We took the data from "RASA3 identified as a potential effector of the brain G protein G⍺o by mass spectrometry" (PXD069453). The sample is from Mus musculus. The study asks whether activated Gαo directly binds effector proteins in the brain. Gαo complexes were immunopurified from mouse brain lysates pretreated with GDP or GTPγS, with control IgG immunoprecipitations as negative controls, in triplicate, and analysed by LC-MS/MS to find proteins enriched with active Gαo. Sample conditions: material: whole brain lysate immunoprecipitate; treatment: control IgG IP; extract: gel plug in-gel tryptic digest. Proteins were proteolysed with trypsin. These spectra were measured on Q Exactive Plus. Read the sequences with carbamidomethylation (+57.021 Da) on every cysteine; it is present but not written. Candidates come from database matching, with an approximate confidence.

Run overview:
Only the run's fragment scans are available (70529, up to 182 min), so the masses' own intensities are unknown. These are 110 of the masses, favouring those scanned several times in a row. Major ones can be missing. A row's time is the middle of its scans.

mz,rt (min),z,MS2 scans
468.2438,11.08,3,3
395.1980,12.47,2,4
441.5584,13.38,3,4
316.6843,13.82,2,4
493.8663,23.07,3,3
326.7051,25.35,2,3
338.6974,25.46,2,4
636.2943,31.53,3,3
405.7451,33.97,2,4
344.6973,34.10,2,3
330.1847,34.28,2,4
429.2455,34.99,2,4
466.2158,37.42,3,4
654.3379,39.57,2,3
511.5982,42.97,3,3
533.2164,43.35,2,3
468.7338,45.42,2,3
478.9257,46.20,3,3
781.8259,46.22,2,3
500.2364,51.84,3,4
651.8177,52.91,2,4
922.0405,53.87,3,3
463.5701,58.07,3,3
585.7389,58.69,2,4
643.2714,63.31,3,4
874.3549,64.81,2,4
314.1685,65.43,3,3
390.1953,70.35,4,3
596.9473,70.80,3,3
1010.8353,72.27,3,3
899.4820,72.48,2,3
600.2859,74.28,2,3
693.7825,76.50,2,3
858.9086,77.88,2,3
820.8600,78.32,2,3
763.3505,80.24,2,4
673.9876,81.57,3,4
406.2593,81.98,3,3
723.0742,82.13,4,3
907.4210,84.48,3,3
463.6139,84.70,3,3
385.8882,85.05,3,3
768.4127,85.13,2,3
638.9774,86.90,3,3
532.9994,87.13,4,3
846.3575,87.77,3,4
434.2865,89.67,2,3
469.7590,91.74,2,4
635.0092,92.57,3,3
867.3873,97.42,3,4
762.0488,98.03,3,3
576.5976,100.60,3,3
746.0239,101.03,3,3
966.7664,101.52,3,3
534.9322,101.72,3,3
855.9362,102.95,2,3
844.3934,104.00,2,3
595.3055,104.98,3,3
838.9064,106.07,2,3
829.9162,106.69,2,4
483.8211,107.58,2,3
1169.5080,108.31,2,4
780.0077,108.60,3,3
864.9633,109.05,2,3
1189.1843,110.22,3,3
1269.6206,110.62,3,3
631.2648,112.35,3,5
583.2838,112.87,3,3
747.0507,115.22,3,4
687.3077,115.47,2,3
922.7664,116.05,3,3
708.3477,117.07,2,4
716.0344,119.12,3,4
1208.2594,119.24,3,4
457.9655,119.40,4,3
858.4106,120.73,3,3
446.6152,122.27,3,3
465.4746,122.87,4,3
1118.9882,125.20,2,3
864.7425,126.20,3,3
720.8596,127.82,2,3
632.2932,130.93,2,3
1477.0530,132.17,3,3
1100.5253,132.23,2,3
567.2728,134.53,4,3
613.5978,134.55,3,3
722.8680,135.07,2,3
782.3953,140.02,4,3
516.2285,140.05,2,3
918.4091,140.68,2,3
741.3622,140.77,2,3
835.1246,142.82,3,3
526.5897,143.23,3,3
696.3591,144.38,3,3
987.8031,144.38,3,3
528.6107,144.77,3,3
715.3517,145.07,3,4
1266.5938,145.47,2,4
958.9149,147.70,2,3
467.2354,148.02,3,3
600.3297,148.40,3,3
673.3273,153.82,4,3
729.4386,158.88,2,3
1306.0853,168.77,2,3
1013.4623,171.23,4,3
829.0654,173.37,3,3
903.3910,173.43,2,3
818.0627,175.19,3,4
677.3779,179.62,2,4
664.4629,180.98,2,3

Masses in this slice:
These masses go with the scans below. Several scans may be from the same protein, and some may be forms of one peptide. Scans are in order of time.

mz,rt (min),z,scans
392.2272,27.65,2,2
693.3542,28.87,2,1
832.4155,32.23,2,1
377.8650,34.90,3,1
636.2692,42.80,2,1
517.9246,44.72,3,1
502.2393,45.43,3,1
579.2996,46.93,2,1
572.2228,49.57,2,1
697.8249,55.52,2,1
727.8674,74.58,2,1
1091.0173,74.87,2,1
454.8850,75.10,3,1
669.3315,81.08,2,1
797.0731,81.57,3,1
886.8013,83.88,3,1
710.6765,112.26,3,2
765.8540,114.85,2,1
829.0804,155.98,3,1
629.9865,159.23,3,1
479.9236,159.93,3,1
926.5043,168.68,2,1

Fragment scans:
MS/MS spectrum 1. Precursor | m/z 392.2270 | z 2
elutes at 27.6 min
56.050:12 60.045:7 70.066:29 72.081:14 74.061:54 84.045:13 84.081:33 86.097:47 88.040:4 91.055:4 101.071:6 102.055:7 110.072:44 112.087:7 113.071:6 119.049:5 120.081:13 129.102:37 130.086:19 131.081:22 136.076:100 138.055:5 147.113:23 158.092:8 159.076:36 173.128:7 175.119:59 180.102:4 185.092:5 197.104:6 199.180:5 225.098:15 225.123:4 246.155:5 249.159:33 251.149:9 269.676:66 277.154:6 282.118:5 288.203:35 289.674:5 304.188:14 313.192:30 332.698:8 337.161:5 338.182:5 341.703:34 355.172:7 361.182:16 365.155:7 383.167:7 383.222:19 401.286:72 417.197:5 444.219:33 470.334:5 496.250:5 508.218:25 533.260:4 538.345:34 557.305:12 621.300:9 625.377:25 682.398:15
Annotation: {"175.119": "y1", "288.203": "y2", "401.286": "y3", "538.345": "y4", "269.676": "y4++", "625.377": "y5", "313.192": "y5++", "682.398": "y6", "341.703": "y6++", "159.076": "b2", "383.167": "b4", "496.250": "b5", "158.092": "y1-NH3", "304.188": "y5-H2O++", "332.698": "y6-H2O++", "365.155": "b4-H2O", "74.061": "a1", "131.081": "a2", "355.172": "a4", "383.222": "parent-H2O++", "197.104": "internal-SH-CO", "225.098": "internal-SH", "251.149": "internal-HL", "282.118": "internal-GSH", "338.182": "internal-SHL", "60.045": "immonium S", "86.097": "immonium L/I", "110.072": "immonium H", "112.087": "immonium R-NH3"}
ID: TGSHLLR
Confidence: 99%

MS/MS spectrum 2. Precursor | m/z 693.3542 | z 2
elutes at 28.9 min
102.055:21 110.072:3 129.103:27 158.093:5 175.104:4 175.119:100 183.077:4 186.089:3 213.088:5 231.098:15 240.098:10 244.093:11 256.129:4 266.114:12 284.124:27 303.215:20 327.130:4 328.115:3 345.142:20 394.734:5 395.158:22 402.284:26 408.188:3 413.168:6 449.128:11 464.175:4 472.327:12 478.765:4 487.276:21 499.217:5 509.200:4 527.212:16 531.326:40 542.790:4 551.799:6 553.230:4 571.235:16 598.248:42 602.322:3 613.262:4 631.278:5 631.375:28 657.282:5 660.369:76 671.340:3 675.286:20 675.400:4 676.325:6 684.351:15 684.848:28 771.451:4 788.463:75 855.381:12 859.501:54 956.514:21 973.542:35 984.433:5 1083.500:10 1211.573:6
Annotation: {"175.119": "y1", "303.215": "y2", "402.284": "y3", "531.326": "y4", "660.369": "y5", "788.463": "y6", "394.734": "y6++", "859.501": "y7", "973.542": "y8", "487.276": "y8++", "551.799": "y9++", "602.322": "y10++", "183.077": "b2", "284.124": "b3", "413.168": "b4", "527.212": "b5", "598.248": "b6", "855.381": "b8", "984.433": "b9", "1083.500": "b10", "158.093": "y1-NH3", "956.514": "y8-NH3", "478.765": "y8-NH3++", "542.790": "y9-H2O++", "266.114": "b3-H2O", "395.158": "b4-H2O", "509.200": "b5-H2O", "256.129": "a3", "499.217": "a5", "684.351": "parent-H2O++", "684.848": "parent-NH3++", "186.089": "internal-NA", "213.088": "internal-TE-H2O", "231.098": "internal-TE", "244.093": "internal-EN", "327.130": "internal-TEN-H2O", "345.142": "internal-TEN", "102.055": "immonium E"}
ID: [-17.0265]-QATENAKEEVKR
Confidence: 99%

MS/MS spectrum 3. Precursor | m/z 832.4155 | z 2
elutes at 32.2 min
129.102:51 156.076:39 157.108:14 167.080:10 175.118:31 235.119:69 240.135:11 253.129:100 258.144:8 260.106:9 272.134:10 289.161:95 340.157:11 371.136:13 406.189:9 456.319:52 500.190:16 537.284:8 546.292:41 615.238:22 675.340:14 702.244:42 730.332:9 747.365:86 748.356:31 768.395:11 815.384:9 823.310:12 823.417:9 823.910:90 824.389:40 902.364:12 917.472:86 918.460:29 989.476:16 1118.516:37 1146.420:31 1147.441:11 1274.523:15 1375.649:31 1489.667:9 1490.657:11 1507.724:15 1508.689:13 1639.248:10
Annotation: {"175.118": "y1", "289.161": "y2", "546.292": "y4", "675.340": "y5", "917.472": "y7", "1507.724": "y13", "747.365": "b7", "989.476": "b9", "1118.516": "b10", "1375.649": "b12", "157.108": "y1-H2O", "272.134": "y2-NH3", "730.332": "b7-NH3", "823.417": "parent-H2O++", "823.910": "parent-NH3++", "240.135": "internal-EK-H2O", "258.144": "internal-EK"}
ID: RLSSTSDIEEKENR
Confidence: 90%

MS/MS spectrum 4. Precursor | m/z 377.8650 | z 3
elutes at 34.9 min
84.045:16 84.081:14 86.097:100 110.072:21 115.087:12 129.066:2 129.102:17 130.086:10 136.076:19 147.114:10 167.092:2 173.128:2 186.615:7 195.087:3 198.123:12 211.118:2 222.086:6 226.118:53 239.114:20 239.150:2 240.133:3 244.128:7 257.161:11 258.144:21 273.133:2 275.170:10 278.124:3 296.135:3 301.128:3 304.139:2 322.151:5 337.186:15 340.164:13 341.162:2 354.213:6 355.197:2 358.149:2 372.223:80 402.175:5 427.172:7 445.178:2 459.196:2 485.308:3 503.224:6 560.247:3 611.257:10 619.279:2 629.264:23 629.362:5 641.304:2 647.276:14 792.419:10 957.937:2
Annotation: {"147.114": "y1", "275.170": "y2", "372.223": "y3", "186.615": "y3++", "485.308": "y4", "629.362": "y6", "792.419": "y7", "340.164": "b3", "503.224": "b4", "560.247": "b5", "647.276": "b6", "129.102": "y1-H2O", "130.086": "y1-NH3", "257.161": "y2-H2O", "258.144": "y2-NH3", "354.213": "y3-H2O", "355.197": "y3-NH3", "322.151": "b3-H2O", "629.264": "b6-H2O", "619.279": "a6", "198.123": "internal-PQ-CO", "211.118": "internal-TH-CO", "226.118": "internal-PQ", "239.114": "internal-TH", "273.133": "internal-HY-CO", "301.128": "internal-HY", "358.149": "internal-HYG", "402.175": "internal-THY", "459.196": "internal-THYG", "84.045": "immonium Q-NH3", "84.081": "immonium K-NH3", "86.097": "immonium L/I", "110.072": "immonium H", "136.076": "immonium Y"}
ID: TTHYGSLPQK
Confidence: 95%

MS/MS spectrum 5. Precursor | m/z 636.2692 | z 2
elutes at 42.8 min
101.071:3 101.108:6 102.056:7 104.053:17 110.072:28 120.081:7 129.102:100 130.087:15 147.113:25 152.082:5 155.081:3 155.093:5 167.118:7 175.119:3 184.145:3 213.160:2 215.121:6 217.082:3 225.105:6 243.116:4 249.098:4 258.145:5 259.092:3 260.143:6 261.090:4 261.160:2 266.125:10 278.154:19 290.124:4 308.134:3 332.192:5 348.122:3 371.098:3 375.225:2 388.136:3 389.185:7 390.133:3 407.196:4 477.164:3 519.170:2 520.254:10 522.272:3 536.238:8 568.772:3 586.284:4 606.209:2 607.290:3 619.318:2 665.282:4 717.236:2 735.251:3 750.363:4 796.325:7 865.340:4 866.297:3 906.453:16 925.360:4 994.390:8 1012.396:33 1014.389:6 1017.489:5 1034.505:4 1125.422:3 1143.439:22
Annotation: {"147.113": "y1", "278.154": "y2", "407.196": "y3", "536.238": "y4", "665.282": "y5", "796.325": "y6", "925.360": "y7", "1012.396": "y8", "1143.439": "y9", "260.143": "b2", "865.340": "b7", "994.390": "b8", "1125.422": "b9", "129.102": "y1-H2O", "130.087": "y1-NH3", "389.185": "y3-H2O", "243.116": "b2-NH3", "101.108": "a1", "348.122": "internal-MSE", "388.136": "internal-EEE", "390.133": "internal-EME", "477.164": "internal-SEME", "102.056": "immonium E", "104.053": "immonium M"}
ID: KMSEMEEEMK
Confidence: 99%

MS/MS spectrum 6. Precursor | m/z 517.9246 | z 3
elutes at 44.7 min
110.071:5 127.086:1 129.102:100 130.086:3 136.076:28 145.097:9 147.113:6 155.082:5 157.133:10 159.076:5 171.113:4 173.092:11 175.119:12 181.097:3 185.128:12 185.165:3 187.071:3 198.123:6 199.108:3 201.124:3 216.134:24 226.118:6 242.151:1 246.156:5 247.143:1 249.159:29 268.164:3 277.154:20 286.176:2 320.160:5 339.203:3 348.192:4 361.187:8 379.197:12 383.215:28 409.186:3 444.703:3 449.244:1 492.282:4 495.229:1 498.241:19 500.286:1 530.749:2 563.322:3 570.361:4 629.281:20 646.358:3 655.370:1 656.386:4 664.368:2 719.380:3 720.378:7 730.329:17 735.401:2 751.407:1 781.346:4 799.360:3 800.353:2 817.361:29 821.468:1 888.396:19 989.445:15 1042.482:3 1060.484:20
Annotation: {"175.119": "y1", "246.156": "y2", "383.215": "y3", "498.241": "y4", "629.281": "y5", "730.329": "y6", "817.361": "y7", "409.186": "y7++", "888.396": "y8", "444.703": "y8++", "989.445": "y9", "495.229": "y9++", "1060.484": "y10", "530.749": "y10++", "216.134": "b2", "379.197": "b3", "492.282": "b4", "563.322": "b5", "664.368": "b6", "735.401": "b7", "1042.482": "y10-H2O", "198.123": "b2-H2O", "199.108": "b2-NH3", "361.187": "b3-H2O", "181.097": "b3-H2O++", "646.358": "b6-H2O", "145.097": "internal-AT-CO", "155.082": "internal-AT-H2O", "157.133": "internal-LA-CO", "159.076": "internal-AS", "173.092": "internal-AT", "185.128": "internal-LA", "249.159": "internal-YL-CO", "268.164": "internal-LAT-H2O", "277.154": "internal-YL", "286.176": "internal-LAT", "348.192": "internal-YLA", "110.071": "immonium H", "136.076": "immonium Y"}
ID: SKYLATASTMDHAR
Confidence: 99%

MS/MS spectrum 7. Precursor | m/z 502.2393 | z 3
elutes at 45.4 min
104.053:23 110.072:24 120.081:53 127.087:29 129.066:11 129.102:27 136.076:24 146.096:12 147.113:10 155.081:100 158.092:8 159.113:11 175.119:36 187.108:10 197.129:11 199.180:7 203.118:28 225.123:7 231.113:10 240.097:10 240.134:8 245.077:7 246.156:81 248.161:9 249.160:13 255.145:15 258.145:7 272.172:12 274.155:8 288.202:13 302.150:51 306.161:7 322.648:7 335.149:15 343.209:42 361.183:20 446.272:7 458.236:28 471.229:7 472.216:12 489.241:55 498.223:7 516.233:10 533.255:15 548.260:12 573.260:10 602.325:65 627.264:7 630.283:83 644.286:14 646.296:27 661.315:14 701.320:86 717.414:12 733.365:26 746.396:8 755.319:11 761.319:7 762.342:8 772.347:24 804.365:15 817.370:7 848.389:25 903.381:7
Annotation: {"175.119": "y1", "246.156": "y2", "361.183": "y3", "489.241": "y4", "602.325": "y5", "733.365": "y6", "258.145": "b2", "516.233": "b4", "644.286": "b5", "322.648": "b5++", "772.347": "b6", "903.381": "b7", "630.283": "b10++", "158.092": "y1-NH3", "471.229": "y4-H2O", "472.216": "y4-NH3", "240.134": "b2-H2O", "498.223": "b4-H2O", "627.264": "b5-NH3", "755.319": "b6-NH3", "104.053": "immonium M"}
ID: KEEEQQMLQDAR
Confidence: 99%

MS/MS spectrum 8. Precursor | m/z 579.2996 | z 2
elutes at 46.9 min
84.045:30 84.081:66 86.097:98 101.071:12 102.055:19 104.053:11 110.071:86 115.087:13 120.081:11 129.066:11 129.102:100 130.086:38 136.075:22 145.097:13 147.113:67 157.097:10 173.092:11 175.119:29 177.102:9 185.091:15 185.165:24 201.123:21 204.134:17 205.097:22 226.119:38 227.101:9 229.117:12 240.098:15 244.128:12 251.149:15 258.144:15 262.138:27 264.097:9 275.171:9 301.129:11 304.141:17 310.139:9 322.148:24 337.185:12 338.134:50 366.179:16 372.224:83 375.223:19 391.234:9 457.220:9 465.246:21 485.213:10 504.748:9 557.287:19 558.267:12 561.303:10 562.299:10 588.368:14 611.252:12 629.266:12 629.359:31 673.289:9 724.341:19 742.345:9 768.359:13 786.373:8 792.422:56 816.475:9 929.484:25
Compared with scan 4, the neutral mass is about 26.01 Da heavier. The peaks in common include scan 4's y1, y2, y3, y6 and y7. Shifted by that mass: scan 4's b3 to 366.179, b6 to 673.289.
Annotation: {"147.113": "y1", "275.171": "y2", "372.224": "y3", "629.359": "y6", "792.422": "y7", "929.484": "y8", "465.246": "y8++", "229.117": "b2", "366.179": "b3", "673.289": "b6", "786.373": "b7", "129.102": "y1-H2O", "130.086": "y1-NH3", "258.144": "y2-NH3", "768.359": "b7-H2O", "201.123": "a2", "226.119": "internal-PQ", "301.129": "internal-HY", "84.045": "immonium Q-NH3", "84.081": "immonium K-NH3", "86.097": "immonium L/I", "101.071": "immonium Q", "110.071": "immonium H", "136.075": "immonium Y"}
ID: [+26.0157]-TTHYGSLPQK
Confidence: 75%

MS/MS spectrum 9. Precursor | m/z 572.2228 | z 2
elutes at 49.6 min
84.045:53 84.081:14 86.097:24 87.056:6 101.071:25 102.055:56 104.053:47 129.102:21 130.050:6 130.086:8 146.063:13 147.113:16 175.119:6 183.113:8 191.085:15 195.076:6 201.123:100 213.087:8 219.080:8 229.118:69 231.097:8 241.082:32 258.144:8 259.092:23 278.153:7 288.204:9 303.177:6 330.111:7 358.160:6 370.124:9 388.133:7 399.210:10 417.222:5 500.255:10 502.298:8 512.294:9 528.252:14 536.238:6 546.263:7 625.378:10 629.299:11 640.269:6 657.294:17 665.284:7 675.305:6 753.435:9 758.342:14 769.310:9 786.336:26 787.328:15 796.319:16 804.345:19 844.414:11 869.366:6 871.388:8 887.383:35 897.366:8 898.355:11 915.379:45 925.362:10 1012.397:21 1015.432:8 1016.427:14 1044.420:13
Compared with scan 5, this peptide measures about 128.09 Da lighter. Shared peaks include that scan's y1, y2, y4, y5, y6, y7 and y8.
Annotation: {"147.113": "y1", "278.153": "y2", "536.238": "y4", "665.284": "y5", "796.319": "y6", "925.362": "y7", "1012.397": "y8", "219.080": "b2", "129.102": "y1-H2O", "130.086": "y1-NH3", "330.111": "b3-H2O", "191.085": "a2", "84.045": "immonium E-H2O", "84.081": "immonium K-NH3", "102.055": "immonium E", "104.053": "immonium M"}
ID: MSEMEEEMK
Confidence: 99%

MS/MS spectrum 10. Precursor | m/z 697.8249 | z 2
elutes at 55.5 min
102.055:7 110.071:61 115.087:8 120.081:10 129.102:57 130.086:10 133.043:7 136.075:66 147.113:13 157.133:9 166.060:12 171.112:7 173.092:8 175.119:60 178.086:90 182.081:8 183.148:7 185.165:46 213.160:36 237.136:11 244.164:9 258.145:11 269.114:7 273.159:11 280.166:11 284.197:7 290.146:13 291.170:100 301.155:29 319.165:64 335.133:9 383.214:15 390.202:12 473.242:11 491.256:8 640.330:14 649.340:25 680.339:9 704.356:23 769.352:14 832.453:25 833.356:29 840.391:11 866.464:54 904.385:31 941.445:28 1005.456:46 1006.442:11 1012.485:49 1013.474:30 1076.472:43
Annotation: {"175.119": "y1", "383.214": "y3", "833.356": "y7", "904.385": "y8", "1076.472": "y10", "319.165": "b2", "390.202": "b3", "769.352": "y7-CH4SO", "840.391": "y8-CH4SO", "941.445": "y9-CH4SO", "1012.485": "y10-CH4SO", "301.155": "b2-H2O", "473.242": "b4-H2O", "178.086": "a1", "291.170": "a2", "173.092": "internal-AT", "110.071": "immonium H", "136.075": "immonium Y"}
ID: [+42.0106]-YLATASTM[+15.9949]DHAR
Confidence: 75%

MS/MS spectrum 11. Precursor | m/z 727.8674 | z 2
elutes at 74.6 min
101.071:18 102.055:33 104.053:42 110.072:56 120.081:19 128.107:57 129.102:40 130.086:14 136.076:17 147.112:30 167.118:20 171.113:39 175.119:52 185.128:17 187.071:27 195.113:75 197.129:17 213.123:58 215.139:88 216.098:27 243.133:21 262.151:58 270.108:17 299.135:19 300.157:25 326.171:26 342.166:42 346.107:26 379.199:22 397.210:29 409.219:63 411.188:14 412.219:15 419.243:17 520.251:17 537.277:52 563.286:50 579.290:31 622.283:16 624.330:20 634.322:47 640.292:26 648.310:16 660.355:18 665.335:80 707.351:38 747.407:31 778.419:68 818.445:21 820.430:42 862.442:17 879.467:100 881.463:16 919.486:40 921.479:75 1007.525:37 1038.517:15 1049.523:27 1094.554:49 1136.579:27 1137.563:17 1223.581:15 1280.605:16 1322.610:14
Annotation: no assignments
ID: unidentified

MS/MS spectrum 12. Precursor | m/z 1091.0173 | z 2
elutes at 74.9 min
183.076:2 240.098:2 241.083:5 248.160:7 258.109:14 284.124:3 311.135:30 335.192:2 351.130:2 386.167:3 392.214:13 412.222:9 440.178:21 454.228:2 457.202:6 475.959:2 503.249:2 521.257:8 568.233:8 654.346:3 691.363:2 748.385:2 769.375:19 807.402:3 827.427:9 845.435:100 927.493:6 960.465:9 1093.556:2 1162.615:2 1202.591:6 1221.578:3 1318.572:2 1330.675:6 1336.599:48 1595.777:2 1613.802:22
Annotation: {"248.160": "y2", "335.192": "y3", "392.214": "y4", "521.257": "y5", "691.363": "y7", "748.385": "y8", "845.435": "y9", "960.465": "y10", "1202.591": "y12", "1330.675": "y13", "1613.802": "y16", "807.402": "y16++", "183.076": "b2", "311.135": "b3", "440.178": "b4", "568.233": "b5", "1221.578": "b11", "1336.599": "b12", "503.249": "y5-H2O", "827.427": "y9-H2O", "1595.777": "y16-H2O", "240.098": "internal-QE-H2O", "258.109": "internal-QE", "284.124": "internal-PGE", "386.167": "internal-QEQ", "412.222": "internal-PGEK", "454.228": "internal-PGGLE", "457.202": "internal-AQEQ", "654.346": "internal-PGEKLE"}
ID: [-17.0265]-QAQEQPGEKLEDPGGLEGSTK
Confidence: 99%

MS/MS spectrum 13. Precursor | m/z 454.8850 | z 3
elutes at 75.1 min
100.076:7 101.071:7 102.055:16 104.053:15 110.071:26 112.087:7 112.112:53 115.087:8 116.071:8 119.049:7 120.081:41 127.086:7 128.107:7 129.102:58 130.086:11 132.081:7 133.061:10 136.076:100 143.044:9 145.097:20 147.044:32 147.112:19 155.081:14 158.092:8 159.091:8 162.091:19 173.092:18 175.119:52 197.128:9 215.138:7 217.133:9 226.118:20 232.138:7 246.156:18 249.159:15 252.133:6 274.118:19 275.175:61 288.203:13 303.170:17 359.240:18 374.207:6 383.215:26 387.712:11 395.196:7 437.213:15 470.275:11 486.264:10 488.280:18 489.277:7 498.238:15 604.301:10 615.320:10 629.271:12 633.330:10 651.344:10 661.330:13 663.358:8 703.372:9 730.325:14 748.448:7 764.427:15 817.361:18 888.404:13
Compared with scan 6, the neutral mass is about 189.12 Da lighter. The peaks in common include scan 6's y1, y2, y3, y4, y6, y7 and y8. Shifted by that mass: that scan's b4 to 303.170 (b2 here), b5 to 374.207 (b3 here).
Annotation: {"175.119": "y1", "246.156": "y2", "383.215": "y3", "498.238": "y4", "730.325": "y6", "817.361": "y7", "888.404": "y8", "303.170": "b2", "374.207": "b3", "633.330": "b6", "158.092": "y1-NH3", "162.091": "a1", "275.175": "a2", "145.097": "internal-AT-CO", "155.081": "internal-AT-H2O", "173.092": "internal-AT", "104.053": "immonium M", "110.071": "immonium H", "112.087": "immonium R-NH3", "136.076": "immonium Y"}
ID: [+26.0157]-YLATASTMDHAR
Confidence: 85%

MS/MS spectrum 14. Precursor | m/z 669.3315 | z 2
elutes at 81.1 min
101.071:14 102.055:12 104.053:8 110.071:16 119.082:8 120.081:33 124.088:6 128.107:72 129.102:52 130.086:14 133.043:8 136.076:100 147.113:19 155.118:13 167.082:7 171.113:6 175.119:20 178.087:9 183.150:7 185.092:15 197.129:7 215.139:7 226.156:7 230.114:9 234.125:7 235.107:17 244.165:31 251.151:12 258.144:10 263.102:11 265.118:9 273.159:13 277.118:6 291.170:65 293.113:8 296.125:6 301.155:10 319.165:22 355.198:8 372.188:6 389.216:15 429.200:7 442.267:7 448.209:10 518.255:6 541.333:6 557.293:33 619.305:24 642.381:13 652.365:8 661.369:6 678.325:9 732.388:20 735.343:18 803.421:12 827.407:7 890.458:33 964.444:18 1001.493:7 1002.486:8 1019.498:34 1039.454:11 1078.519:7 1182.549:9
Annotation: {"147.113": "y1", "389.216": "y3", "518.255": "y4", "619.305": "y5", "732.388": "y6", "803.421": "y7", "890.458": "y8", "1019.498": "y9", "1182.549": "y10", "319.165": "b2", "448.209": "b3", "129.102": "y1-H2O", "130.086": "y1-NH3", "258.144": "y2-NH3", "372.188": "y3-NH3", "1001.493": "y9-H2O", "1002.486": "y9-NH3", "301.155": "b2-H2O", "128.107": "a1", "291.170": "a2", "197.129": "internal-LT-H2O", "215.139": "internal-LT", "265.118": "internal-YE-CO", "293.113": "internal-YE", "101.071": "immonium Q", "102.055": "immonium E", "136.076": "immonium Y"}
ID: [+42.0106]-LYESALTENQK
Confidence: 80%

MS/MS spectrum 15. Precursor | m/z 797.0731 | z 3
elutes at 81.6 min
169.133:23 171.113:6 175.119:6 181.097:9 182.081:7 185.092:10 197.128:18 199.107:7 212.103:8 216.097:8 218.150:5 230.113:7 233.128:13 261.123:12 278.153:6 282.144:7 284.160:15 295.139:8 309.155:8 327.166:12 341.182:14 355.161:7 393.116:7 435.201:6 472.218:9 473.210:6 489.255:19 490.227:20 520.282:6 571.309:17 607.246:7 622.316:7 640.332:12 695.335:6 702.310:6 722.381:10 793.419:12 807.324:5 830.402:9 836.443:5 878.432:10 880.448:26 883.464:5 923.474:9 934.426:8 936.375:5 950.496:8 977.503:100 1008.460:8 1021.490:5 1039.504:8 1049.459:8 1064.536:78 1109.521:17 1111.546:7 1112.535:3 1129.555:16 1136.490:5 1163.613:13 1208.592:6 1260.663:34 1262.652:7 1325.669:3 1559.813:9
Annotation: {"182.081": "y1", "722.381": "y6", "793.419": "y7", "880.448": "y8", "977.503": "y9", "489.255": "y9++", "1064.536": "y10", "1163.613": "y11", "1260.663": "y12", "1559.813": "y15", "950.496": "y18++", "261.123": "b2", "490.227": "b4", "702.310": "b6", "830.402": "b7", "1129.555": "b10", "1325.669": "b12", "622.316": "y12-NH3++", "472.218": "b4-H2O", "1111.546": "b10-H2O", "1112.535": "b10-NH3", "1208.592": "b11-H2O", "1039.504": "b20-NH3++", "233.128": "a2", "169.133": "internal-PV-CO", "171.113": "internal-PT-CO", "181.097": "internal-PT-H2O", "185.092": "internal-SP", "197.128": "internal-PV", "199.107": "internal-PT", "212.103": "internal-TQ-H2O", "230.113": "internal-TQ", "284.160": "internal-PVS", "309.155": "internal-PTQ-H2O", "327.166": "internal-PTQ", "341.182": "internal-PDK", "640.332": "internal-PDKPTT"}
ID: YPTQPDKPTTPVSPSASRPSLY
Confidence: 99%

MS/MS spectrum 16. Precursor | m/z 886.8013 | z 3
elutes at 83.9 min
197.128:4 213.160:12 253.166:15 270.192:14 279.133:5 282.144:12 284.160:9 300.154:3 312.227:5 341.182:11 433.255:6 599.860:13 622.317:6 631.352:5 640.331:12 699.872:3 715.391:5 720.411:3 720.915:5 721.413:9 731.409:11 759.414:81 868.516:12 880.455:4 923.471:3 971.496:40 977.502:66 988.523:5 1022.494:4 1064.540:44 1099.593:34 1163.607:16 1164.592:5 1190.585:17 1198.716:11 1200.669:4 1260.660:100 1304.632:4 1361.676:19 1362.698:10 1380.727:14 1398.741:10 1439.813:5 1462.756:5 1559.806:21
Against scan 15, this peptide measures about 269.18 Da heavier. The peaks in common include that scan's y8, y9, y10, y11, y12 and y15. Shifted by that mass: that scan's b4 to 759.414 (b6 here), b6 to 971.496 (b8 here), b7 to 1099.593 (b9 here), b10 to 1398.741 (b12 here).
Annotation: {"880.455": "y8", "977.502": "y9", "1064.540": "y10", "1163.607": "y11", "1260.660": "y12", "1462.756": "y14", "1559.806": "y15", "270.192": "b2", "433.255": "b3", "631.352": "b5", "759.414": "b6", "971.496": "b8", "1099.593": "b9", "1398.741": "b12", "699.872": "b12++", "622.317": "y12-NH3++", "253.166": "b2-NH3", "1380.727": "b12-H2O", "197.128": "internal-PV", "282.144": "internal-PTT-H2O", "284.160": "internal-PVS", "300.154": "internal-PTT", "341.182": "internal-PDK", "640.331": "internal-PDKPTT"}
ID: LRYPTQPDKPTTPVSPSASRPSLY
Confidence: 99%

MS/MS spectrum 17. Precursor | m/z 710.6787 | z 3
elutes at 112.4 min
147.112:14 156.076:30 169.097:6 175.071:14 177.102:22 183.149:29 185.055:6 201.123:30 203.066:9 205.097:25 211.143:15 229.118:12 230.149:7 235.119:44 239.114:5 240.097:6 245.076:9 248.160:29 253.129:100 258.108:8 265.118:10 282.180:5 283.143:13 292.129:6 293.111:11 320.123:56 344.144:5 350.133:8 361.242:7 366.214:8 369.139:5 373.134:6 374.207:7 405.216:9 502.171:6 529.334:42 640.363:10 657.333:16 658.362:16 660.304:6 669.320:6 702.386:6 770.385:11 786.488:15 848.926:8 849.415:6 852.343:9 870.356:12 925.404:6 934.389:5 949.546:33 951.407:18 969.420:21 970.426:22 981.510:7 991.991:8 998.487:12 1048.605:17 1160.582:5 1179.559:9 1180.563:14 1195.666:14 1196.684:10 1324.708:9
Annotation: {"147.112": "y1", "248.160": "y2", "361.242": "y3", "529.334": "y5", "1048.605": "y9", "1195.666": "y10", "1324.708": "y11", "849.415": "y14++", "991.991": "y17++", "205.097": "b2", "320.123": "b3", "230.149": "y2-H2O", "640.363": "y6-H2O", "177.102": "a2", "292.129": "a3", "282.180": "internal-PAI", "344.144": "internal-DLD"}
ID: FGDLDEQ[+0.9840]EFVYKEPAITK
Confidence: 85%
Lower-ranked matches: FGDLDEQEFVYKEPAITK selected as M+1, probability 10%
A deamidated peptide is hard to tell from a heavier isotope of the unmodified one.

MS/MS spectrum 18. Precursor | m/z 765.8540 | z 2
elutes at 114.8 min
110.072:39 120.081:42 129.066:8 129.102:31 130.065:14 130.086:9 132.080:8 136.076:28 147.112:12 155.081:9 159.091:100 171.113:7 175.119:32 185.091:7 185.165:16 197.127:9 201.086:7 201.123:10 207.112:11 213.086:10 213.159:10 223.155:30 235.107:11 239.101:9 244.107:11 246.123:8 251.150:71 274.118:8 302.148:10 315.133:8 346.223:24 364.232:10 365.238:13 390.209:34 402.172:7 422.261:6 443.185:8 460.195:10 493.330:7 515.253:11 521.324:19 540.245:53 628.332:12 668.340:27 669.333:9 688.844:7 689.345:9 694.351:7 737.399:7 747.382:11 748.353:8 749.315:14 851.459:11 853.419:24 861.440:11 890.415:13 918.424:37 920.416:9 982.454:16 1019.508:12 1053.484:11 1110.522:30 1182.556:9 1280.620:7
Annotation: {"239.101": "y2", "443.185": "y4", "540.245": "y5", "668.340": "y6", "853.419": "y8", "982.454": "y9", "1053.484": "y10", "1110.522": "y11", "235.107": "b2", "460.195": "b4-H2O", "207.112": "a2", "302.148": "internal-PGF", "120.081": "immonium F", "136.076": "immonium Y", "159.091": "immonium W"}
ID: FSWGAEGQKPGFGY
Confidence: 99%

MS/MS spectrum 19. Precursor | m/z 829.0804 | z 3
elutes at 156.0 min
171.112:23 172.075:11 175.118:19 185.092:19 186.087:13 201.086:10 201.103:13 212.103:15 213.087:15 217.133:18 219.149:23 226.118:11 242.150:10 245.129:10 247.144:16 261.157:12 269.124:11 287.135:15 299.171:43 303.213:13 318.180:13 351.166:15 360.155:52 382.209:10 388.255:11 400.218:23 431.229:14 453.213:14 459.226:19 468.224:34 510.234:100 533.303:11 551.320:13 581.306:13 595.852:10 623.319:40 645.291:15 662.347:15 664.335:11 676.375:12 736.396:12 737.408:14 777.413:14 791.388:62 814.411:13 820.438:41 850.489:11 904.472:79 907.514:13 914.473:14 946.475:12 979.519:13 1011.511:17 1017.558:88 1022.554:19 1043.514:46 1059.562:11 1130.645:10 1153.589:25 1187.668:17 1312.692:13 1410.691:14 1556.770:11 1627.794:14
Annotation: {"388.255": "y3", "664.335": "y5", "777.413": "y6", "914.473": "y7", "1043.514": "y8", "1312.692": "y11", "1556.770": "y13", "1627.794": "y14", "814.411": "y14++", "791.388": "y21+++", "171.112": "b2", "299.171": "b3", "400.218": "b4", "979.519": "y8-CH4SO", "382.209": "b4-H2O"}
ID: LGQTPFDVADEGLVEHLEM[+15.9949]LQK
Confidence: 99%

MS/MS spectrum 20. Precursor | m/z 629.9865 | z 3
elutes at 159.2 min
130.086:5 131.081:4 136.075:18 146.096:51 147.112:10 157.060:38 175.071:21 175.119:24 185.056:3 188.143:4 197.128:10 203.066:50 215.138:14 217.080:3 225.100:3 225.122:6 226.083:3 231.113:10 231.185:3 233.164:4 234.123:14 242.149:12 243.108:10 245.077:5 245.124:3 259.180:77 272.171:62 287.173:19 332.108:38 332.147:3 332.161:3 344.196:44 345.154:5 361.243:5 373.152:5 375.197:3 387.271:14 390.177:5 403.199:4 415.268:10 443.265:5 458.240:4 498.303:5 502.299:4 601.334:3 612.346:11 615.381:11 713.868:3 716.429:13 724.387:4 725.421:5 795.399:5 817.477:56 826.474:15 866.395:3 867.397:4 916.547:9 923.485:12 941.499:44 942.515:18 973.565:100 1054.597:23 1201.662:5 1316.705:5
Annotation: {"147.112": "y1", "361.243": "y3", "498.303": "y4", "612.346": "y5", "725.421": "y6", "826.474": "y7", "941.499": "y8", "1054.597": "y9", "1201.662": "y10", "601.334": "y10++", "203.066": "b2", "332.108": "b3", "130.086": "y1-NH3", "923.485": "y8-H2O", "713.868": "y12-NH3++", "185.056": "b2-H2O", "175.071": "a2", "390.177": "internal-QNF"}
ID: SDEIQNFIDTLNHTLK
Confidence: 99%

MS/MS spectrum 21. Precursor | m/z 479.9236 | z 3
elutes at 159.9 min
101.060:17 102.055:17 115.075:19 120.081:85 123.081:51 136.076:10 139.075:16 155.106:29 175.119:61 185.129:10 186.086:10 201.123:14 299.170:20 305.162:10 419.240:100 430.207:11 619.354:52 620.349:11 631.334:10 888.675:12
Annotation: {"175.119": "y1", "419.240": "y3", "619.354": "y5", "185.129": "b2", "299.170": "b3", "430.207": "b4", "305.162": "y2-NH3", "186.086": "internal-AN", "201.123": "internal-LS", "102.055": "immonium E", "120.081": "immonium F"}
ID: IANMFELSLPFR
Confidence: 99%

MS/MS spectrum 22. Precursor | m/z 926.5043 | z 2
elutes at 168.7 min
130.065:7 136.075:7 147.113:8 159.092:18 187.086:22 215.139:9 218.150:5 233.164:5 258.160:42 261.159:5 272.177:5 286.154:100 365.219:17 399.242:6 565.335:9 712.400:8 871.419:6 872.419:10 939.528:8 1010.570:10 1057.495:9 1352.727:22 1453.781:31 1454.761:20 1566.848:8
Annotation: {"147.113": "y1", "218.150": "y2", "365.219": "y3", "565.335": "y5", "712.400": "y6", "939.528": "y8", "1010.570": "y9", "1352.727": "y13", "1453.781": "y14", "1566.848": "y15", "286.154": "b2", "399.242": "b3", "258.160": "a2", "215.139": "internal-IT", "233.164": "internal-IF-CO", "261.159": "internal-IF", "159.092": "immonium W"}
ID: VWITN[+0.9840]GGLANIFTVFAK
Confidence: 95%

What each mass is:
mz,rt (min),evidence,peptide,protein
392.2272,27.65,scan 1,TGSHLLR,Ppp1r12b
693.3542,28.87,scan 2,[-17.0265]-QATENAKEEVKR,Eef1g
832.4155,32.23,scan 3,RLSSTSDIEEKENR,Ppp1r12b
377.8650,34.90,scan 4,TTHYGSLPQK,Mbp (or a close relative)
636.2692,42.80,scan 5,KMSEMEEEMK,Ppp1r12b
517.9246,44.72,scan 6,SKYLATASTMDHAR,Mbp (or a close relative)
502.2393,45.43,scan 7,KEEEQQMLQDAR,Ppp1r12b
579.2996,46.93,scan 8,[+26.0157]-TTHYGSLPQK (uncertain),"Mbp (or a close relative), if the peptide is right"
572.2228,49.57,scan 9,MSEMEEEMK,Ppp1r12b
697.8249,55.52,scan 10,[+42.0106]-YLATASTM[+15.9949]DHAR (uncertain),"Mbp (or a close relative), if the peptide is right"
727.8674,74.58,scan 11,unknown,-
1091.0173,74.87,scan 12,[-17.0265]-QAQEQPGEKLEDPGGLEGSTK,Ppp1r12b
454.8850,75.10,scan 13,[+26.0157]-YLATASTMDHAR,Mbp (or a close relative)
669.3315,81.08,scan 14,[+42.0106]-LYESALTENQK (uncertain),"Ppp1r12b, if the peptide is right"
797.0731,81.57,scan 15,YPTQPDKPTTPVSPSASRPSLY,Ppp1r12b
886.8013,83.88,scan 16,LRYPTQPDKPTTPVSPSASRPSLY,Ppp1r12b
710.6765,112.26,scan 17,FGDLDEQ[+0.9840]EFVYKEPAITK,Dock7 (or a close relative)
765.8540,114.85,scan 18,FSWGAEGQKPGFGY,Mbp (or a close relative)
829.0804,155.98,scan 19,LGQTPFDVADEGLVEHLEM[+15.9949]LQK,Ppp1r12b
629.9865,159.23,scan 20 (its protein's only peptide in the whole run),SDEIQNFIDTLNHTLK,Fsd1l (rests on one peptide)
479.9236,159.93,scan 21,IANMFELSLPFR,Dock7
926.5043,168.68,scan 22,VWITN[+0.9840]GGLANIFTVFAK,Acad9

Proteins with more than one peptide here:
- Scans 1, 3, 5, 7, 9, 12, 15, 16 and 19: 9 peptides of Protein phosphatase 1 regulatory subunit 12B (Ppp1r12b, Q8BG95). These scans cover residues 189-200, 282-303, 500-513, 668-688, 715-745 and 939-948 of its 976 residues. Scan 14 may belong here too.
- Scans 4, 6, 13 and 18: 4 peptides of Isoform 4 of Myelin basic protein (Mbp, P04370-4). These scans cover residues 11-24, 89-98 and 138-151 of its 195 residues. Each could also come from a close relative. Scans 8 and 10 may belong here too.
- Scans 17 and 21: 2 peptides of Dedicator of cytokinesis protein 7 (Dock7, Q8R1A4). These scans cover residues 1169-1180 and 1842-1859 of its 2130 residues. 1 of the peptides could also come from a close relative.